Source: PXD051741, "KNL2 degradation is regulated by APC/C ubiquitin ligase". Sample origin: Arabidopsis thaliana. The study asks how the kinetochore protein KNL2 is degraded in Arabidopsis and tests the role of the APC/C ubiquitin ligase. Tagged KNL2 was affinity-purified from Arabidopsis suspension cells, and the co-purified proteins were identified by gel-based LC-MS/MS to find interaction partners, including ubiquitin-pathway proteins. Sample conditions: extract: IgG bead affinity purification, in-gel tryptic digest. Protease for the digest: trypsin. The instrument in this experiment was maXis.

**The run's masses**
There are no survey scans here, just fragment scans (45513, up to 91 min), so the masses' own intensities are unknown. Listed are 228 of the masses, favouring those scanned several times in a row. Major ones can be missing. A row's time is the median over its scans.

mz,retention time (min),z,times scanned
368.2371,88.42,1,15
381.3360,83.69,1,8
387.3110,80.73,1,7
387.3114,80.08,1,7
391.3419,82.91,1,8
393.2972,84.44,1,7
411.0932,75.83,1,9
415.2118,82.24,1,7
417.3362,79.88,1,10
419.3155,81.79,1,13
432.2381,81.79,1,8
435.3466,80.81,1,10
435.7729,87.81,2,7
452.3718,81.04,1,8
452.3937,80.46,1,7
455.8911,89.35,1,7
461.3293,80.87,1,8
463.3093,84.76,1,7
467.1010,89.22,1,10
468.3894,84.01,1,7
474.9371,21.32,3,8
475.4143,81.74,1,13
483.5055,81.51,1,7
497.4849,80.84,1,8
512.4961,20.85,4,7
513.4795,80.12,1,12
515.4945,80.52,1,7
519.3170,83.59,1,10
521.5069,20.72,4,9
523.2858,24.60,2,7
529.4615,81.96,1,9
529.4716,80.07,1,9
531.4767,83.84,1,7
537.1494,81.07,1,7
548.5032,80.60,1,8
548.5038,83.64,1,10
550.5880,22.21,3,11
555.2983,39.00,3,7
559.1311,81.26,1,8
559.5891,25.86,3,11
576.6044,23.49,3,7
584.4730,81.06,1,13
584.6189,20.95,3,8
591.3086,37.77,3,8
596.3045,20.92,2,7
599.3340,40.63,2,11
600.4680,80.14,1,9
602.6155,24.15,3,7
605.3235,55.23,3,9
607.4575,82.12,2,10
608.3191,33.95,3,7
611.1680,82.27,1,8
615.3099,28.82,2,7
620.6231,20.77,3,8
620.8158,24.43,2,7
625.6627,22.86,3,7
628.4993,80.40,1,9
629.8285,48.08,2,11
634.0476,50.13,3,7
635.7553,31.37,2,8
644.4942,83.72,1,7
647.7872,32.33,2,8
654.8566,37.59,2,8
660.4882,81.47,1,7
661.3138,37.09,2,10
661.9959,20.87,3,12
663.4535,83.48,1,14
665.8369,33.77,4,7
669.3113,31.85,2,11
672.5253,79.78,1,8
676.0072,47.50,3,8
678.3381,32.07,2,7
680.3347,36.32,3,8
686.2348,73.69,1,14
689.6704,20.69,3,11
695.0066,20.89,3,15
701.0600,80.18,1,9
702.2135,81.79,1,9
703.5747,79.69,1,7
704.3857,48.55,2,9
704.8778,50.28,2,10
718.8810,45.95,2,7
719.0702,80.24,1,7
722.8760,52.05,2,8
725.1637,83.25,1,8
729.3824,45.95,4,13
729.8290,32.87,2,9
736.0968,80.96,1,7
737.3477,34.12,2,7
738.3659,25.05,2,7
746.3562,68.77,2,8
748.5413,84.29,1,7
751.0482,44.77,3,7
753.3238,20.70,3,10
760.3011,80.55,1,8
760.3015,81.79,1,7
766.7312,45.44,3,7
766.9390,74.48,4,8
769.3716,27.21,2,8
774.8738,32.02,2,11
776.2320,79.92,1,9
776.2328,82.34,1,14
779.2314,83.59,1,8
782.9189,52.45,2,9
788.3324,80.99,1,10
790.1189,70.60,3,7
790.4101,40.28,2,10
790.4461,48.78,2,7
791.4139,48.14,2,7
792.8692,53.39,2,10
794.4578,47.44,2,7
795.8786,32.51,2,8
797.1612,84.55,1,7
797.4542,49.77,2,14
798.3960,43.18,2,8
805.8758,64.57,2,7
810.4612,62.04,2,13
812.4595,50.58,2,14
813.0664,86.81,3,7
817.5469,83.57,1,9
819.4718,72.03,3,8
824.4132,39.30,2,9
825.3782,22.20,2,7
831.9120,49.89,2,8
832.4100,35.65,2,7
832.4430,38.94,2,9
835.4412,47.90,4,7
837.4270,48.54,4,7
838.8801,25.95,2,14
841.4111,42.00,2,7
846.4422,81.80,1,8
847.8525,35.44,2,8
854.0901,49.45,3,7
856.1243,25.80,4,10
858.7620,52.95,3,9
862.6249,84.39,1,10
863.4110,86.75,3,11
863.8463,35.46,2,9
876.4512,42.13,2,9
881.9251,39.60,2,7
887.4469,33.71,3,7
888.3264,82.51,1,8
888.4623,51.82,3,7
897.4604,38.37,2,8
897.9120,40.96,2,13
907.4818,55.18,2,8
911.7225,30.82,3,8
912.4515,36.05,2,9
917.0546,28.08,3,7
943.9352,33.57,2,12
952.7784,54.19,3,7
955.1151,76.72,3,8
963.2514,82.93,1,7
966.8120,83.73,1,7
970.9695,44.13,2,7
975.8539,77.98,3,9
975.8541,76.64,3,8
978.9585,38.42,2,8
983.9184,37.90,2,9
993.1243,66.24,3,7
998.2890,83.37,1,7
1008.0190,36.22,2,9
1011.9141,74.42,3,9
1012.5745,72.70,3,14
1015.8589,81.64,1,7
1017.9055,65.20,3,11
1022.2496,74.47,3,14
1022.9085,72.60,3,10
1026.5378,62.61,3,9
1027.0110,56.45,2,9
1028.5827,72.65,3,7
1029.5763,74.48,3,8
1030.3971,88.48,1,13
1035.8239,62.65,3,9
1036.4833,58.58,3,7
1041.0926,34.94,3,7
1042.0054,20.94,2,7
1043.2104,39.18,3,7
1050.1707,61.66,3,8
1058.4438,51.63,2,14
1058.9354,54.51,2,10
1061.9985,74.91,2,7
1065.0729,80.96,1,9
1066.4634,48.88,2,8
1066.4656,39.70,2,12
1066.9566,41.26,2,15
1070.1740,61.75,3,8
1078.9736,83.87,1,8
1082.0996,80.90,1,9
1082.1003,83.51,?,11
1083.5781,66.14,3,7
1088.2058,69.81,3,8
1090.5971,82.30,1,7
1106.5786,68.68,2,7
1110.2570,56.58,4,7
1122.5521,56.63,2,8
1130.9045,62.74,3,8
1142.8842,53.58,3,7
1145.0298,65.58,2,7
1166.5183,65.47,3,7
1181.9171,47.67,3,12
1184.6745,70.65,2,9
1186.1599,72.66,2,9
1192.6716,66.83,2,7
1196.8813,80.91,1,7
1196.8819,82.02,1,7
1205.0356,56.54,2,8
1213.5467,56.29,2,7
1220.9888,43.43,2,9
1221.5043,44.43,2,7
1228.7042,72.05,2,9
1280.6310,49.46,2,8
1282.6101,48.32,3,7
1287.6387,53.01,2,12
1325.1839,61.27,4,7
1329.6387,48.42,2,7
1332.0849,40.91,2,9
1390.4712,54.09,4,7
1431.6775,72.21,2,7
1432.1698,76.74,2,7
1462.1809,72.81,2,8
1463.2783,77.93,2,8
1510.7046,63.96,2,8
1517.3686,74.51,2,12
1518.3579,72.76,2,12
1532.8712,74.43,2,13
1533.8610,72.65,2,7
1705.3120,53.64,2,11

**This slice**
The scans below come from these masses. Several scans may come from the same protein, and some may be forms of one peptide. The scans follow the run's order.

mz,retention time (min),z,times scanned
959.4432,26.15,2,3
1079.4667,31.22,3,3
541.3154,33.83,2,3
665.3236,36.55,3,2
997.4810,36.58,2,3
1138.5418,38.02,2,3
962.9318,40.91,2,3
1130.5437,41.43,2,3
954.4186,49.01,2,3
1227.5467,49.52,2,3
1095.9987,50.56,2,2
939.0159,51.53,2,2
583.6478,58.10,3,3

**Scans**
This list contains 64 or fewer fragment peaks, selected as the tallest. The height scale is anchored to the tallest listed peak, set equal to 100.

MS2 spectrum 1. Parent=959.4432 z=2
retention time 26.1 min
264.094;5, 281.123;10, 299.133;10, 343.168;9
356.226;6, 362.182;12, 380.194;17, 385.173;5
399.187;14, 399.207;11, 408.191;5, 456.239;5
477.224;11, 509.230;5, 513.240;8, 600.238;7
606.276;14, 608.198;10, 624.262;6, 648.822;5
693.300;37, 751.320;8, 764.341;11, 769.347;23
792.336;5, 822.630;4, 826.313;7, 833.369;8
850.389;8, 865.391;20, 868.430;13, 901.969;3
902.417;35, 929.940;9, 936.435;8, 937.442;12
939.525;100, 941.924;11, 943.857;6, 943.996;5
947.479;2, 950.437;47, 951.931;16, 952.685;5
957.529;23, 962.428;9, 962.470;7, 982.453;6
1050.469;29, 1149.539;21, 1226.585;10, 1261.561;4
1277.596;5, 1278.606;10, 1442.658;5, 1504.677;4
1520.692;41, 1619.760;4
Sequences that fit:
1) NPSVDQQVNATASEESNK (prob. 99%)
From: rRNA processing protein-like protein (C24_LOCUS26261, A0A5S9YGQ0)
Interpreted peaks:
264.094;5 unknown, 281.123;10 b3-H2O, 299.133;10 b3, 343.168;9 unknown
356.226;6 unknown, 362.182;12 unknown, 380.194;17 b4-H2O, 385.173;5 unknown
399.187;14 PSVD internal, 399.207;11 unknown, 408.191;5 unknown, 456.239;5 unknown
477.224;11 y4, 509.230;5 unknown, 513.240;8 b5, 600.238;7 unknown
606.276;14 y5, 608.198;10 unknown, 624.262;6 b6-NH3, 648.822;5 unknown
693.300;37 y6, 751.320;8 unknown, 764.341;11 y7, 769.347;23 b7
792.336;5 unknown, 822.630;4 unknown, 826.313;7 unknown, 833.369;8 unknown
850.389;8 b8-H2O, 865.391;20 y8, 868.430;13 b8, 901.969;3 unknown
902.417;35 y17++, 929.940;9 unknown, 936.435;8 y9, 937.442;12 unknown
939.525;100 unknown, 941.924;11 unknown, 943.857;6 unknown, 943.996;5 unknown
947.479;2 unknown, 950.437;47 precursor-H2O++, 951.931;16 unknown, 952.685;5 unknown
957.529;23 unknown, 962.428;9 unknown, 962.470;7 unknown, 982.453;6 b9
1050.469;29 y10, 1149.539;21 y11, 1226.585;10 unknown, 1261.561;4 unknown
1277.596;5 y12, 1278.606;10 unknown, 1442.658;5 unknown, 1504.677;4 unknown
1520.692;41 y14, 1619.760;4 y15

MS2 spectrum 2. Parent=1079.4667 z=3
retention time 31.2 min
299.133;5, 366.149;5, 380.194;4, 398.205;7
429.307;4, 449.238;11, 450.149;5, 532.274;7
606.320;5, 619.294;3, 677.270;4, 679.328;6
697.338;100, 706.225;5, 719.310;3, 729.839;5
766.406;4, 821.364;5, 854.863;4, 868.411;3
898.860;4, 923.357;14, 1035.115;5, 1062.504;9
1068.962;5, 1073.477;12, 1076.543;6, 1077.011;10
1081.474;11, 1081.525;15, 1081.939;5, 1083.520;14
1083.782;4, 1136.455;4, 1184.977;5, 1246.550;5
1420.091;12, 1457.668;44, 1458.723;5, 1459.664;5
Sequences that fit:
1) NPSVDQQVNATASEESNKSDAEDSDEWQR (prob. 60%)
From: rRNA processing protein-like protein (C24_LOCUS26261, A0A5S9YGQ0), if the peptide is right
Interpreted peaks:
299.133;5 b3, 366.149;5 unknown, 380.194;4 b4-H2O, 398.205;7 b4
429.307;4 unknown, 449.238;11 unknown, 450.149;5 unknown, 532.274;7 unknown
606.320;5 unknown, 619.294;3 unknown, 677.270;4 unknown, 679.328;6 unknown
697.338;100 unknown, 706.225;5 unknown, 719.310;3 unknown, 729.839;5 unknown
766.406;4 unknown, 821.364;5 unknown, 854.863;4 unknown, 868.411;3 b8
898.860;4 unknown, 923.357;14 unknown, 1035.115;5 unknown, 1062.504;9 unknown
1068.962;5 unknown, 1073.477;12 unknown, 1076.543;6 unknown, 1077.011;10 unknown
1081.474;11 unknown, 1081.525;15 unknown, 1081.939;5 unknown, 1083.520;14 unknown
1083.782;4 unknown, 1136.455;4 unknown, 1184.977;5 y21++, 1246.550;5 unknown
1420.091;12 y25++, 1457.668;44 unknown, 1458.723;5 unknown, 1459.664;5 unknown

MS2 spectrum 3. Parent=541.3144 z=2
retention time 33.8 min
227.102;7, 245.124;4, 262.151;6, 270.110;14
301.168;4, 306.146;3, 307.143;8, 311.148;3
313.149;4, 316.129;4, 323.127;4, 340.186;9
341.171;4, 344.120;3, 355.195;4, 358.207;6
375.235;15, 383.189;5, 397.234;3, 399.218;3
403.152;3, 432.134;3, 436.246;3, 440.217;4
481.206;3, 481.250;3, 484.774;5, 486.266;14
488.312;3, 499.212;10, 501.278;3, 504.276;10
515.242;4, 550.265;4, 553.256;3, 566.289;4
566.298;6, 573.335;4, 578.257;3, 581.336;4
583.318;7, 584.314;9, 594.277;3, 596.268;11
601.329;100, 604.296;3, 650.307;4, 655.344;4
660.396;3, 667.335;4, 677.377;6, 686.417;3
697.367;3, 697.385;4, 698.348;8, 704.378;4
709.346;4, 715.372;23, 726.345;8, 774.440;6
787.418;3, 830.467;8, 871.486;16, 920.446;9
Sequences that fit:
1) IPPNTADLLK (prob. 90%)
From: rRNA processing protein-like protein (C24_LOCUS26261, A0A5S9YGQ0)
Interpreted peaks:
227.102;7 unknown, 245.124;4 unknown, 262.151;6 unknown, 270.110;14 unknown
301.168;4 unknown, 306.146;3 unknown, 307.143;8 unknown, 311.148;3 unknown
313.149;4 unknown, 316.129;4 unknown, 323.127;4 unknown, 340.186;9 unknown
341.171;4 unknown, 344.120;3 unknown, 355.195;4 unknown, 358.207;6 unknown
375.235;15 unknown, 383.189;5 unknown, 397.234;3 unknown, 399.218;3 unknown
403.152;3 unknown, 432.134;3 unknown, 436.246;3 y8++, 440.217;4 unknown
481.206;3 unknown, 481.250;3 unknown, 484.774;5 y9++, 486.266;14 unknown
488.312;3 y4, 499.212;10 unknown, 501.278;3 unknown, 504.276;10 unknown
515.242;4 unknown, 550.265;4 unknown, 553.256;3 unknown, 566.289;4 unknown
566.298;6 unknown, 573.335;4 unknown, 578.257;3 unknown, 581.336;4 unknown
583.318;7 unknown, 584.314;9 unknown, 594.277;3 unknown, 596.268;11 unknown
601.329;100 unknown, 604.296;3 unknown, 650.307;4 unknown, 655.344;4 unknown
660.396;3 y6, 667.335;4 unknown, 677.377;6 unknown, 686.417;3 unknown
697.367;3 unknown, 697.385;4 unknown, 698.348;8 unknown, 704.378;4 unknown
709.346;4 b7, 715.372;23 unknown, 726.345;8 unknown, 774.440;6 y7
787.418;3 unknown, 830.467;8 unknown, 871.486;16 y8, 920.446;9 unknown

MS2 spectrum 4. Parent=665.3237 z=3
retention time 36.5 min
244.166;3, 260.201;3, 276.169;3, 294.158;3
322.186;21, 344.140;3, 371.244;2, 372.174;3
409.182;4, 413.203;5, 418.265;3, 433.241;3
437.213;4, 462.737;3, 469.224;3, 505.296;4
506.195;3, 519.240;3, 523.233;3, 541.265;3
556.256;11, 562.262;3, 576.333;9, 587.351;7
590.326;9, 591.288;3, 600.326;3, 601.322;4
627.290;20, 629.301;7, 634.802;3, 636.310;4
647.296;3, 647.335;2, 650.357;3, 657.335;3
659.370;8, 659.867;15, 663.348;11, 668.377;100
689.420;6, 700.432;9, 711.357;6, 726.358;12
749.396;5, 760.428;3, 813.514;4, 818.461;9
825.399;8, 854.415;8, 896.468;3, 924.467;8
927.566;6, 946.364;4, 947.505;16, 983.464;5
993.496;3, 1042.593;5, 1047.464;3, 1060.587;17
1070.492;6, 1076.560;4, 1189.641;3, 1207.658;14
Sequences that fit:
1) LHAFNQNVSEQVASYMR (prob. 99%)
From: rRNA processing protein-like protein (C24_LOCUS26261, A0A5S9YGQ0)
Interpreted peaks:
244.166;3 unknown, 260.201;3 unknown, 276.169;3 unknown, 294.158;3 unknown
322.186;21 b3, 344.140;3 unknown, 371.244;2 unknown, 372.174;3 unknown
409.182;4 unknown, 413.203;5 b7++, 418.265;3 unknown, 433.241;3 unknown
437.213;4 unknown, 462.737;3 b8++, 469.224;3 y3, 505.296;4 unknown
506.195;3 unknown, 519.240;3 unknown, 523.233;3 unknown, 541.265;3 unknown
556.256;11 y4, 562.262;3 b10-NH3++, 576.333;9 unknown, 587.351;7 unknown
590.326;9 unknown, 591.288;3 unknown, 600.326;3 unknown, 601.322;4 unknown
627.290;20 y5, 629.301;7 unknown, 634.802;3 b11++, 636.310;4 unknown
647.296;3 unknown, 647.335;2 unknown, 650.357;3 unknown, 657.335;3 unknown
659.370;8 unknown, 659.867;15 unknown, 663.348;11 unknown, 668.377;100 unknown
689.420;6 unknown, 700.432;9 unknown, 711.357;6 b6, 726.358;12 y6
749.396;5 unknown, 760.428;3 unknown, 813.514;4 unknown, 818.461;9 unknown
825.399;8 b7, 854.415;8 y7, 896.468;3 a8, 924.467;8 b8
927.566;6 unknown, 946.364;4 unknown, 947.505;16 unknown, 983.464;5 y8
993.496;3 b9-H2O, 1042.593;5 unknown, 1047.464;3 unknown, 1060.587;17 unknown
1070.492;6 y9, 1076.560;4 unknown, 1189.641;3 unknown, 1207.658;14 unknown

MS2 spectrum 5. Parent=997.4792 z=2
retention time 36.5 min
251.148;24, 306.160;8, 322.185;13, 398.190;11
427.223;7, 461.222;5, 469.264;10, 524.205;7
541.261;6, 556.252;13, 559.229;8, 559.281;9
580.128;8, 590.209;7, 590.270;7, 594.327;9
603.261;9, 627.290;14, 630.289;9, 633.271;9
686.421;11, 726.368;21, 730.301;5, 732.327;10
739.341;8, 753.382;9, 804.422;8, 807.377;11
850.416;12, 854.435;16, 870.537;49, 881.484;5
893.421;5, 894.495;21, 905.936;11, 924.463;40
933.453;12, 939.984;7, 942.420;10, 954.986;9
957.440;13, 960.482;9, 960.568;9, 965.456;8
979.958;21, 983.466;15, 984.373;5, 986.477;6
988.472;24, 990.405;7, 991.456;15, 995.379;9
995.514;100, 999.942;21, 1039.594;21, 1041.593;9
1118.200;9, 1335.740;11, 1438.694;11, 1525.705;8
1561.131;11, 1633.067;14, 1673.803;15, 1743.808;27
Same neutral mass as scan 4, at another charge and at about the same time. Recurring here: scan 4's b3, b8, y4, y5, y6, y7 and y8.
Sequences that fit:
1) LHAFNQNVSEQVASYMR (prob. 99%)
From: rRNA processing protein-like protein (C24_LOCUS26261, A0A5S9YGQ0)
Interpreted peaks:
251.148;24 b2, 306.160;8 y2, 322.185;13 b3, 398.190;11 unknown
427.223;7 unknown, 461.222;5 unknown, 469.264;10 b4, 524.205;7 unknown
541.261;6 unknown, 556.252;13 y4, 559.229;8 unknown, 559.281;9 unknown
580.128;8 unknown, 590.209;7 unknown, 590.270;7 unknown, 594.327;9 unknown
603.261;9 unknown, 627.290;14 y5, 630.289;9 unknown, 633.271;9 unknown
686.421;11 unknown, 726.368;21 y6, 730.301;5 unknown, 732.327;10 unknown
739.341;8 unknown, 753.382;9 unknown, 804.422;8 unknown, 807.377;11 b7-H2O
850.416;12 unknown, 854.435;16 y7, 870.537;49 unknown, 881.484;5 unknown
893.421;5 unknown, 894.495;21 unknown, 905.936;11 unknown, 924.463;40 b8
933.453;12 unknown, 939.984;7 unknown, 942.420;10 unknown, 954.986;9 unknown
957.440;13 unknown, 960.482;9 unknown, 960.568;9 unknown, 965.456;8 y8-H2O
979.958;21 unknown, 983.466;15 y8, 984.373;5 unknown, 986.477;6 unknown
988.472;24 precursor-H2O++, 990.405;7 unknown, 991.456;15 unknown, 995.379;9 unknown
995.514;100 unknown, 999.942;21 unknown, 1039.594;21 unknown, 1041.593;9 unknown
1118.200;9 unknown, 1335.740;11 unknown, 1438.694;11 b13, 1525.705;8 y13
1561.131;11 unknown, 1633.067;14 unknown, 1673.803;15 unknown, 1743.808;27 y15

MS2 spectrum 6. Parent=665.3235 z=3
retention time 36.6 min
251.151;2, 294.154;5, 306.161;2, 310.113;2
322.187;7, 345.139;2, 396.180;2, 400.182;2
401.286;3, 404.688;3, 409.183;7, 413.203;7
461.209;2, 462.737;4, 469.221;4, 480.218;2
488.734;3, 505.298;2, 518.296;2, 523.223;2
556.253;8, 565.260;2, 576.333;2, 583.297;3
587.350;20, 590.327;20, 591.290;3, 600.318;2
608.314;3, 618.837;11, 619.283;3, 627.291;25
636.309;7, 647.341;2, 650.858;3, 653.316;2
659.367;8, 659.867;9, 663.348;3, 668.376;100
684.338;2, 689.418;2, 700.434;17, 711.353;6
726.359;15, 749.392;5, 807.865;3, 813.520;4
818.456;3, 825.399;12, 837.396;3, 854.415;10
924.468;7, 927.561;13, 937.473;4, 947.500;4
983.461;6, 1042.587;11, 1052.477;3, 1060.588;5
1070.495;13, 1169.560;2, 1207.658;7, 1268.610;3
Same precursor as scan 4 and at about the same time. Recurring here: that scan's b8++, y3, y4, y5, y6, y7, y8 and y9.
Sequences that fit:
1) LHAFNQNVSEQVASYMR (prob. 99%)
From: rRNA processing protein-like protein (C24_LOCUS26261, A0A5S9YGQ0)
Interpreted peaks:
251.151;2 b2, 294.154;5 unknown, 306.161;2 y2, 310.113;2 unknown
322.187;7 b3, 345.139;2 SEQ internal, 396.180;2 unknown, 400.182;2 unknown
401.286;3 unknown, 404.688;3 b7-NH3++, 409.183;7 unknown, 413.203;7 b7++
461.209;2 unknown, 462.737;4 b8++, 469.221;4 y3, 480.218;2 unknown
488.734;3 unknown, 505.298;2 unknown, 518.296;2 unknown, 523.223;2 unknown
556.253;8 y4, 565.260;2 unknown, 576.333;2 unknown, 583.297;3 b5
587.350;20 unknown, 590.327;20 unknown, 591.290;3 unknown, 600.318;2 unknown
608.314;3 unknown, 618.837;11 unknown, 619.283;3 unknown, 627.291;25 y5
636.309;7 unknown, 647.341;2 unknown, 650.858;3 unknown, 653.316;2 unknown
659.367;8 unknown, 659.867;9 unknown, 663.348;3 unknown, 668.376;100 unknown
684.338;2 b12++, 689.418;2 unknown, 700.434;17 unknown, 711.353;6 b6
726.359;15 y6, 749.392;5 unknown, 807.865;3 unknown, 813.520;4 unknown
818.456;3 unknown, 825.399;12 b7, 837.396;3 y7-NH3, 854.415;10 y7
924.468;7 b8, 927.561;13 unknown, 937.473;4 unknown, 947.500;4 unknown
983.461;6 y8, 1042.587;11 unknown, 1052.477;3 y9-H2O, 1060.588;5 unknown
1070.495;13 y9, 1169.560;2 y10, 1207.658;7 unknown, 1268.610;3 b11

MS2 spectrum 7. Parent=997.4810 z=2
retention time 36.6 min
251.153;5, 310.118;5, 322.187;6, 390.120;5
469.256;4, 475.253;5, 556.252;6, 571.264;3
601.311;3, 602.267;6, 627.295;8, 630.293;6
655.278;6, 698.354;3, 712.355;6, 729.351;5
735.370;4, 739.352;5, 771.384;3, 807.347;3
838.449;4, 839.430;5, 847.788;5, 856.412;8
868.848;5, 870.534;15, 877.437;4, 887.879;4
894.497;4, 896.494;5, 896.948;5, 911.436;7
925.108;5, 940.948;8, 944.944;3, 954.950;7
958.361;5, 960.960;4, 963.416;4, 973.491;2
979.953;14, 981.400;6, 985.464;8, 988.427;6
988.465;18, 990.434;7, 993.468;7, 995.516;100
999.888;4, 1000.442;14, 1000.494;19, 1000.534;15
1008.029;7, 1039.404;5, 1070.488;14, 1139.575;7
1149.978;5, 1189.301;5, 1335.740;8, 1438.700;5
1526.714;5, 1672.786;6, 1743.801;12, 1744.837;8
Same neutral mass as scan 6, in a different charge state and at about the same time. Shared peaks include that scan's b2, b3, y4, y5 and y9.
Sequences that fit:
1) LHAFNQNVSEQVASYMR (prob. 90%)
From: rRNA processing protein-like protein (C24_LOCUS26261, A0A5S9YGQ0)
Interpreted peaks:
251.153;5 b2, 310.118;5 unknown, 322.187;6 b3, 390.120;5 unknown
469.256;4 b4, 475.253;5 unknown, 556.252;6 y4, 571.264;3 unknown
601.311;3 unknown, 602.267;6 unknown, 627.295;8 y5, 630.293;6 unknown
655.278;6 unknown, 698.354;3 unknown, 712.355;6 unknown, 729.351;5 unknown
735.370;4 unknown, 739.352;5 unknown, 771.384;3 unknown, 807.347;3 unknown
838.449;4 unknown, 839.430;5 unknown, 847.788;5 unknown, 856.412;8 unknown
868.848;5 unknown, 870.534;15 unknown, 877.437;4 unknown, 887.879;4 unknown
894.497;4 unknown, 896.494;5 unknown, 896.948;5 unknown, 911.436;7 unknown
925.108;5 unknown, 940.948;8 y16++, 944.944;3 unknown, 954.950;7 unknown
958.361;5 unknown, 960.960;4 unknown, 963.416;4 unknown, 973.491;2 unknown
979.953;14 unknown, 981.400;6 unknown, 985.464;8 unknown, 988.427;6 unknown
988.465;18 precursor-H2O++, 990.434;7 unknown, 993.468;7 unknown, 995.516;100 unknown
999.888;4 unknown, 1000.442;14 unknown, 1000.494;19 unknown, 1000.534;15 unknown
1008.029;7 unknown, 1039.404;5 unknown, 1070.488;14 y9, 1139.575;7 unknown
1149.978;5 unknown, 1189.301;5 unknown, 1335.740;8 unknown, 1438.700;5 b13
1526.714;5 unknown, 1672.786;6 y14, 1743.801;12 y15, 1744.837;8 unknown

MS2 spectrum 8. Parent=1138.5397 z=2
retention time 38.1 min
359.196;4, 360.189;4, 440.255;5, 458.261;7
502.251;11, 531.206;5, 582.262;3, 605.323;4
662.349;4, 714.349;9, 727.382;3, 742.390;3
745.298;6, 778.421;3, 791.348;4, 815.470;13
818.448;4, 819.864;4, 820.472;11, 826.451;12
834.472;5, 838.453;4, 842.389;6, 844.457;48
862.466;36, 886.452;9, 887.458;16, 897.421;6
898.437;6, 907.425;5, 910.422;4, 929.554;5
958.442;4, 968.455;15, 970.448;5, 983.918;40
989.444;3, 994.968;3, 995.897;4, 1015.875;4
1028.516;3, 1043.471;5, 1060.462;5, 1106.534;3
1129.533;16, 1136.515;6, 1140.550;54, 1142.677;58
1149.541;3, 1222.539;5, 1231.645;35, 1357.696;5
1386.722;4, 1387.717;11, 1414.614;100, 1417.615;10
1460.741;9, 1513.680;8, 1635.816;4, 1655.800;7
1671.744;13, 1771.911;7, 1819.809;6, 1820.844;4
Sequences that fit:
1) STVAVFGTVPQEAM(+15.99)EPNPEEK (prob. 99%)
From: rRNA processing protein-like protein (C24_LOCUS26261, A0A5S9YGQ0)
Interpreted peaks:
359.196;4 b4, 360.189;4 unknown, 440.255;5 unknown, 458.261;7 b5
502.251;11 y4, 531.206;5 unknown, 582.262;3 unknown, 605.323;4 unknown
662.349;4 b7, 714.349;9 unknown, 727.382;3 unknown, 742.390;3 unknown
745.298;6 unknown, 778.421;3 unknown, 791.348;4 unknown, 815.470;13 unknown
818.448;4 unknown, 819.864;4 unknown, 820.472;11 unknown, 826.451;12 unknown
834.472;5 a9, 838.453;4 unknown, 842.389;6 y7, 844.457;48 b9-H2O
862.466;36 b9, 886.452;9 unknown, 887.458;16 unknown, 897.421;6 unknown
898.437;6 unknown, 907.425;5 unknown, 910.422;4 unknown, 929.554;5 unknown
958.442;4 unknown, 968.455;15 unknown, 970.448;5 unknown, 983.918;40 unknown
989.444;3 unknown, 994.968;3 y18++, 995.897;4 unknown, 1015.875;4 unknown
1028.516;3 unknown, 1043.471;5 unknown, 1060.462;5 y9, 1106.534;3 precursor-CH4SO++
1129.533;16 precursor-H2O++, 1136.515;6 unknown, 1140.550;54 unknown, 1142.677;58 unknown
1149.541;3 unknown, 1222.539;5 unknown, 1231.645;35 unknown, 1357.696;5 unknown
1386.722;4 unknown, 1387.717;11 unknown, 1414.614;100 y12, 1417.615;10 unknown
1460.741;9 unknown, 1513.680;8 y13, 1635.816;4 unknown, 1655.800;7 unknown
1671.744;13 y15, 1771.911;7 unknown, 1819.809;6 unknown, 1820.844;4 unknown

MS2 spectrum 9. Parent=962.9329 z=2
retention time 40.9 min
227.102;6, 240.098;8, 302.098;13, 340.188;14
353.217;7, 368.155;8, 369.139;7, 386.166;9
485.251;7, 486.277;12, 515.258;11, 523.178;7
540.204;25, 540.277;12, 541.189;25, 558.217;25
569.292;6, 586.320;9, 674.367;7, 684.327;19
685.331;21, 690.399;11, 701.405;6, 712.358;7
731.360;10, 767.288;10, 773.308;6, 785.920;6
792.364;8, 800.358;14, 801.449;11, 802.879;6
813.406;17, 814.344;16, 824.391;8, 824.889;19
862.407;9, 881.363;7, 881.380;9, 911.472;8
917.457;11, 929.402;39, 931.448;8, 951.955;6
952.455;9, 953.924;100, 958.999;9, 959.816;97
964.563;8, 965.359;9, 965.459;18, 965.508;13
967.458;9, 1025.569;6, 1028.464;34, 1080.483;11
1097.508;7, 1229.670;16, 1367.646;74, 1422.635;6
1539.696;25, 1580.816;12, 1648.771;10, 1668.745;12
Sequences that fit:
1) QQEGDPELVEDAEFYR (prob. 99%)
From: rRNA processing protein-like protein (C24_LOCUS26261, A0A5S9YGQ0)
Interpreted peaks:
227.102;6 PE internal, 240.098;8 b2-NH3, 302.098;13 EGD internal, 340.188;14 PEL internal
353.217;7 unknown, 368.155;8 b3-H2O, 369.139;7 b3-NH3, 386.166;9 b3
485.251;7 y3, 486.277;12 unknown, 515.258;11 unknown, 523.178;7 unknown
540.204;25 b5-H2O, 540.277;12 unknown, 541.189;25 b5-NH3, 558.217;25 b5
569.292;6 unknown, 586.320;9 unknown, 674.367;7 unknown, 684.327;19 y11++
685.331;21 y5, 690.399;11 unknown, 701.405;6 unknown, 712.358;7 unknown
731.360;10 unknown, 767.288;10 b7-NH3, 773.308;6 unknown, 785.920;6 unknown
792.364;8 unknown, 800.358;14 y6, 801.449;11 unknown, 802.879;6 unknown
813.406;17 unknown, 814.344;16 unknown, 824.391;8 unknown, 824.889;19 unknown
862.407;9 unknown, 881.363;7 unknown, 881.380;9 unknown, 911.472;8 unknown
917.457;11 unknown, 929.402;39 y7, 931.448;8 unknown, 951.955;6 unknown
952.455;9 unknown, 953.924;100 precursor-H2O++, 958.999;9 unknown, 959.816;97 unknown
964.563;8 unknown, 965.359;9 unknown, 965.459;18 unknown, 965.508;13 unknown
967.458;9 unknown, 1025.569;6 unknown, 1028.464;34 y8, 1080.483;11 unknown
1097.508;7 unknown, 1229.670;16 unknown, 1367.646;74 y11, 1422.635;6 unknown
1539.696;25 y13, 1580.816;12 unknown, 1648.771;10 unknown, 1668.745;12 y14

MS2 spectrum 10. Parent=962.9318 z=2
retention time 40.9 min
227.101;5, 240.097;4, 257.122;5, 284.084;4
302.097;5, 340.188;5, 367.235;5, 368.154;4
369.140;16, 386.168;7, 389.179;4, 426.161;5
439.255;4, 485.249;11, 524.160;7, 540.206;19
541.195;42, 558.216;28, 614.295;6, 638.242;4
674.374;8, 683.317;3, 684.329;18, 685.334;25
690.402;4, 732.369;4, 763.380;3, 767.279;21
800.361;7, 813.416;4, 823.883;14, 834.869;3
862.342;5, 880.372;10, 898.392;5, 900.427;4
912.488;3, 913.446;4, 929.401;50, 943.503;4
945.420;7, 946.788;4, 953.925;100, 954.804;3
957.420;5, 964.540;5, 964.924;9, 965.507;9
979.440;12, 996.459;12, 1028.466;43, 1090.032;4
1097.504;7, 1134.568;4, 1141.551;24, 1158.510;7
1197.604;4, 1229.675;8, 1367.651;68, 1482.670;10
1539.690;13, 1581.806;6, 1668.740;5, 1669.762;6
Same precursor as scan 9 and at about the same time. Recurring here: scan 9's y5, y6, y7, y8, y11, y11++, y13 and y14.
Sequences that fit:
1) QQEGDPELVEDAEFYR (prob. 99%)
From: rRNA processing protein-like protein (C24_LOCUS26261, A0A5S9YGQ0)
Interpreted peaks:
227.101;5 PE internal, 240.097;4 b2-NH3, 257.122;5 b2, 284.084;4 unknown
302.097;5 EGD internal, 340.188;5 PEL internal, 367.235;5 unknown, 368.154;4 b3-H2O
369.140;16 b3-NH3, 386.168;7 b3, 389.179;4 unknown, 426.161;5 b4-NH3
439.255;4 PELV internal, 485.249;11 y3, 524.160;7 unknown, 540.206;19 b5-H2O
541.195;42 b5-NH3, 558.216;28 b5, 614.295;6 y4, 638.242;4 b6-NH3
674.374;8 unknown, 683.317;3 unknown, 684.329;18 y11++, 685.334;25 y5
690.402;4 unknown, 732.369;4 unknown, 763.380;3 unknown, 767.279;21 b7-NH3
800.361;7 y6, 813.416;4 unknown, 823.883;14 unknown, 834.869;3 y14++
862.342;5 unknown, 880.372;10 b8-NH3, 898.392;5 unknown, 900.427;4 unknown
912.488;3 unknown, 913.446;4 unknown, 929.401;50 y7, 943.503;4 unknown
945.420;7 unknown, 946.788;4 unknown, 953.925;100 precursor-H2O++, 954.804;3 unknown
957.420;5 unknown, 964.540;5 unknown, 964.924;9 unknown, 965.507;9 unknown
979.440;12 b9-NH3, 996.459;12 b9, 1028.466;43 y8, 1090.032;4 unknown
1097.504;7 unknown, 1134.568;4 unknown, 1141.551;24 y9, 1158.510;7 unknown
1197.604;4 unknown, 1229.675;8 unknown, 1367.651;68 y11, 1482.670;10 y12
1539.690;13 y13, 1581.806;6 unknown, 1668.740;5 y14, 1669.762;6 unknown

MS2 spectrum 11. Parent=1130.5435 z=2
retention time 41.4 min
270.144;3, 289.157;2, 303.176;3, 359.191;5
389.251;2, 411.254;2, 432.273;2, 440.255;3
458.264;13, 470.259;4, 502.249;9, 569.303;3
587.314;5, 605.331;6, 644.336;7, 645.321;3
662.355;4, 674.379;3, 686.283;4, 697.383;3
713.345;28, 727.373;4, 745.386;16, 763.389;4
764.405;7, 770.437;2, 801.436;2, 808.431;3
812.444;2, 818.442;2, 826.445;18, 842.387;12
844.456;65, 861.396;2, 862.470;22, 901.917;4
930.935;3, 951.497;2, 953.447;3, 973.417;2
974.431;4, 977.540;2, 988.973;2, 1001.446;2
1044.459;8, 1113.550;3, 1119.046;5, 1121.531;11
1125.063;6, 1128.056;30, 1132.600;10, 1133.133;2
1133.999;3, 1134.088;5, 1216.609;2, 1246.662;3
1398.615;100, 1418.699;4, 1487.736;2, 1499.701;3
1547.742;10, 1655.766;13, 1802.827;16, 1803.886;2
Against scan 8, the neutral mass is about 15.99 Da lighter. Shared peaks include that scan's b4, b5, b7, b9, y4 and y7. Moved by the same mass: scan 8's y9 to 1044.46, y12 to 1398.62, y15 to 1655.77.
Sequences that fit:
1) STVAVFGTVPQEAMEPNPEEK (prob. 99%)
From: rRNA processing protein-like protein (C24_LOCUS26261, A0A5S9YGQ0)
Interpreted peaks:
270.144;3 b3-H2O, 289.157;2 unknown, 303.176;3 unknown, 359.191;5 b4
389.251;2 unknown, 411.254;2 unknown, 432.273;2 unknown, 440.255;3 b5-H2O
458.264;13 b5, 470.259;4 unknown, 502.249;9 y4, 569.303;3 unknown
587.314;5 b6-H2O, 605.331;6 b6, 644.336;7 b7-H2O, 645.321;3 unknown
662.355;4 b7, 674.379;3 unknown, 686.283;4 PQEAME internal, 697.383;3 unknown
713.345;28 y6, 727.373;4 unknown, 745.386;16 b8-H2O, 763.389;4 b8
764.405;7 unknown, 770.437;2 unknown, 801.436;2 unknown, 808.431;3 unknown
812.444;2 unknown, 818.442;2 unknown, 826.445;18 unknown, 842.387;12 y7
844.456;65 b9-H2O, 861.396;2 unknown, 862.470;22 b9, 901.917;4 y16++
930.935;3 unknown, 951.497;2 unknown, 953.447;3 unknown, 973.417;2 y8
974.431;4 unknown, 977.540;2 unknown, 988.973;2 unknown, 1001.446;2 unknown
1044.459;8 y9, 1113.550;3 unknown, 1119.046;5 unknown, 1121.531;11 precursor-H2O++
1125.063;6 unknown, 1128.056;30 unknown, 1132.600;10 unknown, 1133.133;2 unknown
1133.999;3 unknown, 1134.088;5 unknown, 1216.609;2 b12, 1246.662;3 unknown
1398.615;100 y12, 1418.699;4 b14, 1487.736;2 unknown, 1499.701;3 unknown
1547.742;10 b15, 1655.766;13 y15, 1802.827;16 y16, 1803.886;2 unknown

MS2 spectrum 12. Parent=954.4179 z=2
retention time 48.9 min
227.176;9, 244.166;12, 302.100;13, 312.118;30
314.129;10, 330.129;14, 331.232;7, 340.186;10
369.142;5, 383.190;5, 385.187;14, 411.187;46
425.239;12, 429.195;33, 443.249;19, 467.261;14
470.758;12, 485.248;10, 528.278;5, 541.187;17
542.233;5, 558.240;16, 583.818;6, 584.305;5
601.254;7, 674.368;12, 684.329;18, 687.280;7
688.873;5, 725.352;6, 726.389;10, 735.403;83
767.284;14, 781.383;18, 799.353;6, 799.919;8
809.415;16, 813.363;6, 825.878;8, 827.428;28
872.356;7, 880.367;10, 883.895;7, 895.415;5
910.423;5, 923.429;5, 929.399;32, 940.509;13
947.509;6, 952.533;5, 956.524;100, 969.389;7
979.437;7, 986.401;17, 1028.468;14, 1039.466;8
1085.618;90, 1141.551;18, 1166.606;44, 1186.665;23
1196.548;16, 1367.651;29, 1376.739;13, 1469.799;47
Against scan 10, this peptide measures about 17.03 Da lighter. Shared peaks include scan 10's y3, y7, y8, y9, y11 and y11++. Moved by the same mass: that scan's b3 to 369.14, b5 to 541.19, b9 to 979.44.
Sequences that fit:
1) (-17.03)-QQEGDPELVEDAEFYR (prob. 90%)
From: rRNA processing protein-like protein (C24_LOCUS26261, A0A5S9YGQ0)
Interpreted peaks:
227.176;9 unknown, 244.166;12 unknown, 302.100;13 unknown, 312.118;30 unknown
314.129;10 unknown, 330.129;14 unknown, 331.232;7 unknown, 340.186;10 unknown
369.142;5 b3, 383.190;5 unknown, 385.187;14 unknown, 411.187;46 unknown
425.239;12 unknown, 429.195;33 unknown, 443.249;19 unknown, 467.261;14 unknown
470.758;12 unknown, 485.248;10 y3, 528.278;5 unknown, 541.187;17 b5
542.233;5 unknown, 558.240;16 unknown, 583.818;6 unknown, 584.305;5 unknown
601.254;7 unknown, 674.368;12 unknown, 684.329;18 y11++, 687.280;7 unknown
688.873;5 unknown, 725.352;6 unknown, 726.389;10 unknown, 735.403;83 unknown
767.284;14 b7, 781.383;18 unknown, 799.353;6 unknown, 799.919;8 unknown
809.415;16 unknown, 813.363;6 unknown, 825.878;8 unknown, 827.428;28 unknown
872.356;7 unknown, 880.367;10 b8, 883.895;7 unknown, 895.415;5 unknown
910.423;5 unknown, 923.429;5 unknown, 929.399;32 y7, 940.509;13 unknown
947.509;6 unknown, 952.533;5 unknown, 956.524;100 unknown, 969.389;7 unknown
979.437;7 b9, 986.401;17 unknown, 1028.468;14 y8, 1039.466;8 unknown
1085.618;90 unknown, 1141.551;18 y9, 1166.606;44 unknown, 1186.665;23 unknown
1196.548;16 unknown, 1367.651;29 y11, 1376.739;13 unknown, 1469.799;47 unknown

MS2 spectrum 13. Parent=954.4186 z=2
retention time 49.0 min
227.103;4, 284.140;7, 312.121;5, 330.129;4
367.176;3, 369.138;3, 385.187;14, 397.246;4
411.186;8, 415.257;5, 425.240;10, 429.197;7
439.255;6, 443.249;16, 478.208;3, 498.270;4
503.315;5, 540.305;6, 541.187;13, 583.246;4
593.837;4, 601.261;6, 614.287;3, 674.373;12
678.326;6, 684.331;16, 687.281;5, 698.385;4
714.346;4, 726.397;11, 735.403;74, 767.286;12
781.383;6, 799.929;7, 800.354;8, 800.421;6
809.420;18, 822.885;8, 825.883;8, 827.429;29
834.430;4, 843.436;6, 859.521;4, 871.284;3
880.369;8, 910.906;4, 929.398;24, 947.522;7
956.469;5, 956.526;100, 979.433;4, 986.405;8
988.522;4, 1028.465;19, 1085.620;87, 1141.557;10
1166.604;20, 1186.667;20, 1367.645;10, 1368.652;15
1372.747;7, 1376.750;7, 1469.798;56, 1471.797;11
Same precursor as scan 12 and at about the same time. The peaks in common include scan 12's b7, b8, b9, y7, y8, y9, y11 and y11++.
Sequences that fit:
1) (-17.03)-QQEGDPELVEDAEFYR (prob. 90%)
From: rRNA processing protein-like protein (C24_LOCUS26261, A0A5S9YGQ0)
Interpreted peaks:
227.103;4 unknown, 284.140;7 unknown, 312.121;5 unknown, 330.129;4 unknown
367.176;3 unknown, 369.138;3 b3, 385.187;14 unknown, 397.246;4 unknown
411.186;8 unknown, 415.257;5 unknown, 425.240;10 unknown, 429.197;7 unknown
439.255;6 unknown, 443.249;16 unknown, 478.208;3 unknown, 498.270;4 unknown
503.315;5 unknown, 540.305;6 unknown, 541.187;13 b5, 583.246;4 unknown
593.837;4 unknown, 601.261;6 unknown, 614.287;3 y4, 674.373;12 unknown
678.326;6 unknown, 684.331;16 y11++, 687.281;5 unknown, 698.385;4 unknown
714.346;4 unknown, 726.397;11 unknown, 735.403;74 unknown, 767.286;12 b7
781.383;6 unknown, 799.929;7 unknown, 800.354;8 y6, 800.421;6 unknown
809.420;18 unknown, 822.885;8 unknown, 825.883;8 unknown, 827.429;29 unknown
834.430;4 unknown, 843.436;6 unknown, 859.521;4 unknown, 871.284;3 unknown
880.369;8 b8, 910.906;4 unknown, 929.398;24 y7, 947.522;7 unknown
956.469;5 unknown, 956.526;100 unknown, 979.433;4 b9, 986.405;8 unknown
988.522;4 unknown, 1028.465;19 y8, 1085.620;87 unknown, 1141.557;10 y9
1166.604;20 unknown, 1186.667;20 unknown, 1367.645;10 y11, 1368.652;15 y11 13C
1372.747;7 unknown, 1376.750;7 unknown, 1469.798;56 unknown, 1471.797;11 unknown

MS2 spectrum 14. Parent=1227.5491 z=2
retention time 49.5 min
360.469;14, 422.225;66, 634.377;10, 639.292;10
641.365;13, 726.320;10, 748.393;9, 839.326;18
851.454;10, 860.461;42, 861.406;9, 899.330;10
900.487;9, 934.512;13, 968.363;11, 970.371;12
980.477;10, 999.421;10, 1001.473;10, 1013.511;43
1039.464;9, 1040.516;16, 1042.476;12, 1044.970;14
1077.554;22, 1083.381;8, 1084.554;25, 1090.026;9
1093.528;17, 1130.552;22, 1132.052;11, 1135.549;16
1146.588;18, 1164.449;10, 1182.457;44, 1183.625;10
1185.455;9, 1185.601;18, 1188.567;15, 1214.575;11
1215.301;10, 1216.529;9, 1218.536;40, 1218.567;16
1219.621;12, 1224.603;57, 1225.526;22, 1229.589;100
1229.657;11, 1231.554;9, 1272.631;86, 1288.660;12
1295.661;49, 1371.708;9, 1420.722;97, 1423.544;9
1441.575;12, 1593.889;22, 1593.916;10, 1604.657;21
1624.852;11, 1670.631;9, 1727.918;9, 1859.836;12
Sequences that fit:
1) SLFC(+57.02)SEDEDVSTAYTDLVTSSK (prob. 99%)
From: rRNA processing protein-like protein (C24_LOCUS26261, A0A5S9YGQ0)
Interpreted peaks:
360.469;14 unknown, 422.225;66 y4, 634.377;10 y6, 639.292;10 unknown
641.365;13 unknown, 726.320;10 unknown, 748.393;9 unknown, 839.326;18 b7
851.454;10 unknown, 860.461;42 unknown, 861.406;9 unknown, 899.330;10 unknown
900.487;9 unknown, 934.512;13 unknown, 968.363;11 b8, 970.371;12 unknown
980.477;10 unknown, 999.421;10 unknown, 1001.473;10 unknown, 1013.511;43 y9
1039.464;9 unknown, 1040.516;16 unknown, 1042.476;12 unknown, 1044.970;14 unknown
1077.554;22 unknown, 1083.381;8 b9, 1084.554;25 y10, 1090.026;9 unknown
1093.528;17 unknown, 1130.552;22 unknown, 1132.052;11 unknown, 1135.549;16 unknown
1146.588;18 unknown, 1164.449;10 b10-H2O, 1182.457;44 b10, 1183.625;10 unknown
1185.455;9 unknown, 1185.601;18 y11, 1188.567;15 unknown, 1214.575;11 unknown
1215.301;10 unknown, 1216.529;9 unknown, 1218.536;40 precursor-H2O++, 1218.567;16 unknown
1219.621;12 unknown, 1224.603;57 unknown, 1225.526;22 unknown, 1229.589;100 unknown
1229.657;11 unknown, 1231.554;9 unknown, 1272.631;86 y12, 1288.660;12 unknown
1295.661;49 unknown, 1371.708;9 y13, 1420.722;97 unknown, 1423.544;9 unknown
1441.575;12 b13, 1593.889;22 unknown, 1593.916;10 unknown, 1604.657;21 b14
1624.852;11 unknown, 1670.631;9 unknown, 1727.918;9 unknown, 1859.836;12 y17

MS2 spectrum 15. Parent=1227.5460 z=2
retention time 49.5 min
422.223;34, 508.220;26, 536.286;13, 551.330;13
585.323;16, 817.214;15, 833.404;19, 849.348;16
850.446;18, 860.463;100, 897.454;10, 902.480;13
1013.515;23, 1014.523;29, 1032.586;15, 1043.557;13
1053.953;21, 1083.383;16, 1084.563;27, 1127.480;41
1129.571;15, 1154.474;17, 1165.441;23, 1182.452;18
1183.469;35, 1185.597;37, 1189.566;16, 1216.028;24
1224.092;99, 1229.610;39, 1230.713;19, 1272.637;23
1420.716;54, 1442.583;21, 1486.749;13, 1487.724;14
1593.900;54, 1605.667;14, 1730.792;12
The same precursor as scan 14 and at about the same time. The peaks in common include scan 14's b9, b10, y4, y9, y10, y11 and y12.
Sequences that fit:
1) SLFC(+57.02)SEDEDVSTAYTDLVTSSK (prob. 99%)
From: rRNA processing protein-like protein (C24_LOCUS26261, A0A5S9YGQ0)
Interpreted peaks:
422.223;34 y4, 508.220;26 b4, 536.286;13 unknown, 551.330;13 unknown
585.323;16 unknown, 817.214;15 unknown, 833.404;19 unknown, 849.348;16 unknown
850.446;18 y8, 860.463;100 unknown, 897.454;10 unknown, 902.480;13 unknown
1013.515;23 y9, 1014.523;29 y9 13C, 1032.586;15 unknown, 1043.557;13 unknown
1053.953;21 y19++, 1083.383;16 b9, 1084.563;27 y10, 1127.480;41 y20++
1129.571;15 unknown, 1154.474;17 unknown, 1165.441;23 unknown, 1182.452;18 b10
1183.469;35 unknown, 1185.597;37 y11, 1189.566;16 unknown, 1216.028;24 unknown
1224.092;99 unknown, 1229.610;39 unknown, 1230.713;19 unknown, 1272.637;23 y12
1420.716;54 unknown, 1442.583;21 unknown, 1486.749;13 y14, 1487.724;14 unknown
1593.900;54 unknown, 1605.667;14 unknown, 1730.792;12 y16

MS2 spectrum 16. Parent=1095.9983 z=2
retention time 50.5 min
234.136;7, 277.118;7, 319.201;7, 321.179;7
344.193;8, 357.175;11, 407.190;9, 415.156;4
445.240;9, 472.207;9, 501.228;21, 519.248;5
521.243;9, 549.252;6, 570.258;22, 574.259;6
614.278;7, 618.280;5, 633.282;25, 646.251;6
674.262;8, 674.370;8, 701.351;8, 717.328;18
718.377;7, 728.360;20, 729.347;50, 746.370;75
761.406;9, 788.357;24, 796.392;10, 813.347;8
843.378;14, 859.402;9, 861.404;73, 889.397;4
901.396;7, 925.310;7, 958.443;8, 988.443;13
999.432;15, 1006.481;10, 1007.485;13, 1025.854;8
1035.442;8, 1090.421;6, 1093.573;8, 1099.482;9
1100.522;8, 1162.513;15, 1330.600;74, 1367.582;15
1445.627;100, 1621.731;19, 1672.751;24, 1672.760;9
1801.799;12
Sequences that fit:
1) EFLENIDPASSEAAFYEMK (prob. 99%)
From: rRNA processing protein-like protein (C24_LOCUS26261, A0A5S9YGQ0)
Interpreted peaks:
234.136;7 unknown, 277.118;7 b2, 319.201;7 unknown, 321.179;7 unknown
344.193;8 unknown, 357.175;11 LEN internal, 407.190;9 y3, 415.156;4 unknown
445.240;9 unknown, 472.207;9 ENID internal, 501.228;21 b4-H2O, 519.248;5 b4
521.243;9 unknown, 549.252;6 unknown, 570.258;22 y4, 574.259;6 unknown
614.278;7 unknown, 618.280;5 unknown, 633.282;25 b5, 646.251;6 unknown
674.262;8 unknown, 674.370;8 unknown, 701.351;8 unknown, 717.328;18 y5
718.377;7 a6, 728.360;20 b6-H2O, 729.347;50 b6-NH3, 746.370;75 b6
761.406;9 unknown, 788.357;24 y6, 796.392;10 unknown, 813.347;8 unknown
843.378;14 b7-H2O, 859.402;9 y7, 861.404;73 b7, 889.397;4 unknown
901.396;7 y16++, 925.310;7 unknown, 958.443;8 b8, 988.443;13 y8
999.432;15 unknown, 1006.481;10 unknown, 1007.485;13 unknown, 1025.854;8 unknown
1035.442;8 unknown, 1090.421;6 unknown, 1093.573;8 unknown, 1099.482;9 b10-NH3
1100.522;8 unknown, 1162.513;15 y10, 1330.600;74 y12, 1367.582;15 unknown
1445.627;100 y13, 1621.731;19 b15, 1672.751;24 y15, 1672.760;9 unknown
1801.799;12 y16

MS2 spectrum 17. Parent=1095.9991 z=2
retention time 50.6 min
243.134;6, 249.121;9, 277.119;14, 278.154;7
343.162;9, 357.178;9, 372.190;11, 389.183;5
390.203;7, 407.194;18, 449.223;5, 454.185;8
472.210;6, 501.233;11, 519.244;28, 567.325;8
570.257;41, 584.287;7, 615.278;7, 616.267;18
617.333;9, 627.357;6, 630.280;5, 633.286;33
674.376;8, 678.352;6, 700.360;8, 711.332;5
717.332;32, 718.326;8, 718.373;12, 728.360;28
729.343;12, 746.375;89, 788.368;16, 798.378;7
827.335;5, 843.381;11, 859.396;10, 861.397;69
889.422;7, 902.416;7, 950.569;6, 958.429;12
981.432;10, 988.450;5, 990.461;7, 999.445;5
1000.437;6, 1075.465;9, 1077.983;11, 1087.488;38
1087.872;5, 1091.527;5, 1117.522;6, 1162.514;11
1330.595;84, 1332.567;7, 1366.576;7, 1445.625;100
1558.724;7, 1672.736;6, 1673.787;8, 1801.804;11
The same precursor as scan 16 and at about the same time. The peaks in common include that scan's y6, y7, y8, y10, y12, y13, y15 and y16.
Sequences that fit:
1) EFLENIDPASSEAAFYEMK (prob. 99%)
From: rRNA processing protein-like protein (C24_LOCUS26261, A0A5S9YGQ0)
Interpreted peaks:
243.134;6 LE internal, 249.121;9 a2, 277.119;14 b2, 278.154;7 y2
343.162;9 NID internal, 357.178;9 LEN internal, 372.190;11 b3-H2O, 389.183;5 y3-H2O
390.203;7 b3, 407.194;18 y3, 449.223;5 unknown, 454.185;8 unknown
472.210;6 unknown, 501.233;11 b4-H2O, 519.244;28 b4, 567.325;8 unknown
570.257;41 y4, 584.287;7 unknown, 615.278;7 b5-H2O, 616.267;18 b5-NH3
617.333;9 unknown, 627.357;6 unknown, 630.280;5 unknown, 633.286;33 b5
674.376;8 unknown, 678.352;6 unknown, 700.360;8 unknown, 711.332;5 unknown
717.332;32 y5, 718.326;8 unknown, 718.373;12 a6, 728.360;28 b6-H2O
729.343;12 b6-NH3, 746.375;89 b6, 788.368;16 y6, 798.378;7 unknown
827.335;5 unknown, 843.381;11 b7-H2O, 859.396;10 y7, 861.397;69 b7
889.422;7 unknown, 902.416;7 unknown, 950.569;6 unknown, 958.429;12 unknown
981.432;10 unknown, 988.450;5 y8, 990.461;7 unknown, 999.445;5 unknown
1000.437;6 unknown, 1075.465;9 y9, 1077.983;11 unknown, 1087.488;38 precursor-NH3++
1087.872;5 unknown, 1091.527;5 unknown, 1117.522;6 unknown, 1162.514;11 y10
1330.595;84 y12, 1332.567;7 unknown, 1366.576;7 unknown, 1445.625;100 y13
1558.724;7 y14, 1672.736;6 y15, 1673.787;8 unknown, 1801.804;11 y16

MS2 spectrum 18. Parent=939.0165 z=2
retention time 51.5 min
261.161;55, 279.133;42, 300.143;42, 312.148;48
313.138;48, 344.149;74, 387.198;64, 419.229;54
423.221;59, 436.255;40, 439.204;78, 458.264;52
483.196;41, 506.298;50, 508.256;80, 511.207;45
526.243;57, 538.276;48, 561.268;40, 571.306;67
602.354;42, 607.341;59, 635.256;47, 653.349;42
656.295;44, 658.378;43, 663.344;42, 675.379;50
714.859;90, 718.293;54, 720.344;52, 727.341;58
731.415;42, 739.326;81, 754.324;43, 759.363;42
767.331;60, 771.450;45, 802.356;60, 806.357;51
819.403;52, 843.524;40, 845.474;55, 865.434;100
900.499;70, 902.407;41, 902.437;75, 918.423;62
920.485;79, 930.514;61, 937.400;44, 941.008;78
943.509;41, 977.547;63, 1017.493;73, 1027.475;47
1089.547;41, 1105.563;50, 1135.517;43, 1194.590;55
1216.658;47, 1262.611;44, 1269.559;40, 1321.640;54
Sequences that fit:
1) KTLDSLLELQEALFEK (prob. 90%)
From: rRNA processing protein-like protein (C24_LOCUS26261, A0A5S9YGQ0)
Interpreted peaks:
261.161;55 unknown, 279.133;42 unknown, 300.143;42 unknown, 312.148;48 unknown
313.138;48 unknown, 344.149;74 unknown, 387.198;64 unknown, 419.229;54 unknown
423.221;59 y3, 436.255;40 unknown, 439.204;78 unknown, 458.264;52 b4
483.196;41 unknown, 506.298;50 unknown, 508.256;80 unknown, 511.207;45 unknown
526.243;57 unknown, 538.276;48 unknown, 561.268;40 unknown, 571.306;67 unknown
602.354;42 unknown, 607.341;59 y5, 635.256;47 unknown, 653.349;42 unknown
656.295;44 unknown, 658.378;43 b6, 663.344;42 unknown, 675.379;50 unknown
714.859;90 unknown, 718.293;54 unknown, 720.344;52 unknown, 727.341;58 unknown
731.415;42 unknown, 739.326;81 unknown, 754.324;43 unknown, 759.363;42 unknown
767.331;60 unknown, 771.450;45 b7, 802.356;60 unknown, 806.357;51 unknown
819.403;52 unknown, 843.524;40 unknown, 845.474;55 unknown, 865.434;100 unknown
900.499;70 b8, 902.407;41 unknown, 902.437;75 unknown, 918.423;62 unknown
920.485;79 unknown, 930.514;61 precursor-NH3++, 937.400;44 unknown, 941.008;78 unknown
943.509;41 unknown, 977.547;63 y8, 1017.493;73 unknown, 1027.475;47 unknown
1089.547;41 y9-NH3, 1105.563;50 unknown, 1135.517;43 unknown, 1194.590;55 unknown
1216.658;47 unknown, 1262.611;44 unknown, 1269.559;40 unknown, 1321.640;54 unknown

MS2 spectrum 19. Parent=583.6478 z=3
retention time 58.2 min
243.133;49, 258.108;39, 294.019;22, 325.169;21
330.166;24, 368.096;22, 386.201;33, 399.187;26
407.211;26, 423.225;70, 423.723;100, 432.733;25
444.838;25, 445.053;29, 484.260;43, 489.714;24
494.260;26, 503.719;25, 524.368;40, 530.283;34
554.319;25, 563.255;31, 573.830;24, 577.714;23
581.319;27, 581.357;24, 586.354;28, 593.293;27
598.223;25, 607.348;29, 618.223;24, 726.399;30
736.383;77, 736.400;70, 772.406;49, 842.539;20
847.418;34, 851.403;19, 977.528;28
Against scan 18, the neutral mass is about 128.10 Da lighter. The peaks in common include that scan's y3, y5 and y8. Moved by the same mass: that scan's b4 to 330.17 (b3 here), b6 to 530.28 (b5 here), b8 to 772.41 (b7 here).
Sequences that fit:
1) TLDSLLELQEALFEK (prob. 99%)
From: rRNA processing protein-like protein (C24_LOCUS26261, A0A5S9YGQ0)
Interpreted peaks:
243.133;49 unknown, 258.108;39 unknown, 294.019;22 unknown, 325.169;21 unknown
330.166;24 b3, 368.096;22 unknown, 386.201;33 unknown, 399.187;26 b4-H2O
407.211;26 unknown, 423.225;70 y3, 423.723;100 y7-H2O++, 432.733;25 y7++
444.838;25 unknown, 445.053;29 unknown, 484.260;43 unknown, 489.714;24 unknown
494.260;26 unknown, 503.719;25 unknown, 524.368;40 unknown, 530.283;34 b5
554.319;25 unknown, 563.255;31 unknown, 573.830;24 unknown, 577.714;23 unknown
581.319;27 unknown, 581.357;24 unknown, 586.354;28 unknown, 593.293;27 unknown
598.223;25 unknown, 607.348;29 y5, 618.223;24 unknown, 726.399;30 unknown
736.383;77 y6, 736.400;70 unknown, 772.406;49 b7, 842.539;20 unknown
847.418;34 y7-NH3, 851.403;19 unknown, 977.528;28 y8

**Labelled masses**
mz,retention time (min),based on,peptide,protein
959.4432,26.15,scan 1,NPSVDQQVNATASEESNK,rRNA processing protein-like protein (A0A5S9YGQ0)
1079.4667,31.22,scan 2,NPSVDQQVNATASEESNKSDAEDSDEWQR (uncertain),"rRNA processing protein-like protein (A0A5S9YGQ0), if the peptide is right"
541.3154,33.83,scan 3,IPPNTADLLK,rRNA processing protein-like protein (A0A5S9YGQ0)
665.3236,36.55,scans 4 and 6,LHAFNQNVSEQVASYMR,rRNA processing protein-like protein (A0A5S9YGQ0)
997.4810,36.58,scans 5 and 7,LHAFNQNVSEQVASYMR,rRNA processing protein-like protein (A0A5S9YGQ0)
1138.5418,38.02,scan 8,STVAVFGTVPQEAM(+15.99)EPNPEEK,rRNA processing protein-like protein (A0A5S9YGQ0)
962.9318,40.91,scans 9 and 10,QQEGDPELVEDAEFYR,rRNA processing protein-like protein (A0A5S9YGQ0)
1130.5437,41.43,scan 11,STVAVFGTVPQEAMEPNPEEK,rRNA processing protein-like protein (A0A5S9YGQ0)
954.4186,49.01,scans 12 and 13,(-17.03)-QQEGDPELVEDAEFYR,rRNA processing protein-like protein (A0A5S9YGQ0)
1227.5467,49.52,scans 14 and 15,SLFC(+57.02)SEDEDVSTAYTDLVTSSK,rRNA processing protein-like protein (A0A5S9YGQ0)
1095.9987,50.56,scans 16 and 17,EFLENIDPASSEAAFYEMK,rRNA processing protein-like protein (A0A5S9YGQ0)
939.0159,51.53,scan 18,KTLDSLLELQEALFEK,rRNA processing protein-like protein (A0A5S9YGQ0)
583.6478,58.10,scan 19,TLDSLLELQEALFEK,rRNA processing protein-like protein (A0A5S9YGQ0)

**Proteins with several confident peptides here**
- Scans 1, 3, 4, 5, 6, 7, 8, 9, 10, 11, 12, 13, 14, 15, 16, 17, 18 and 19: 9 peptides of rRNA processing protein-like protein (C24_LOCUS26261, A0A5S9YGQ0). These scans cover residues 195-250, 297-313, 327-363, 368-386 and 425-434 of its 448 residues. Scan 2 may belong here too.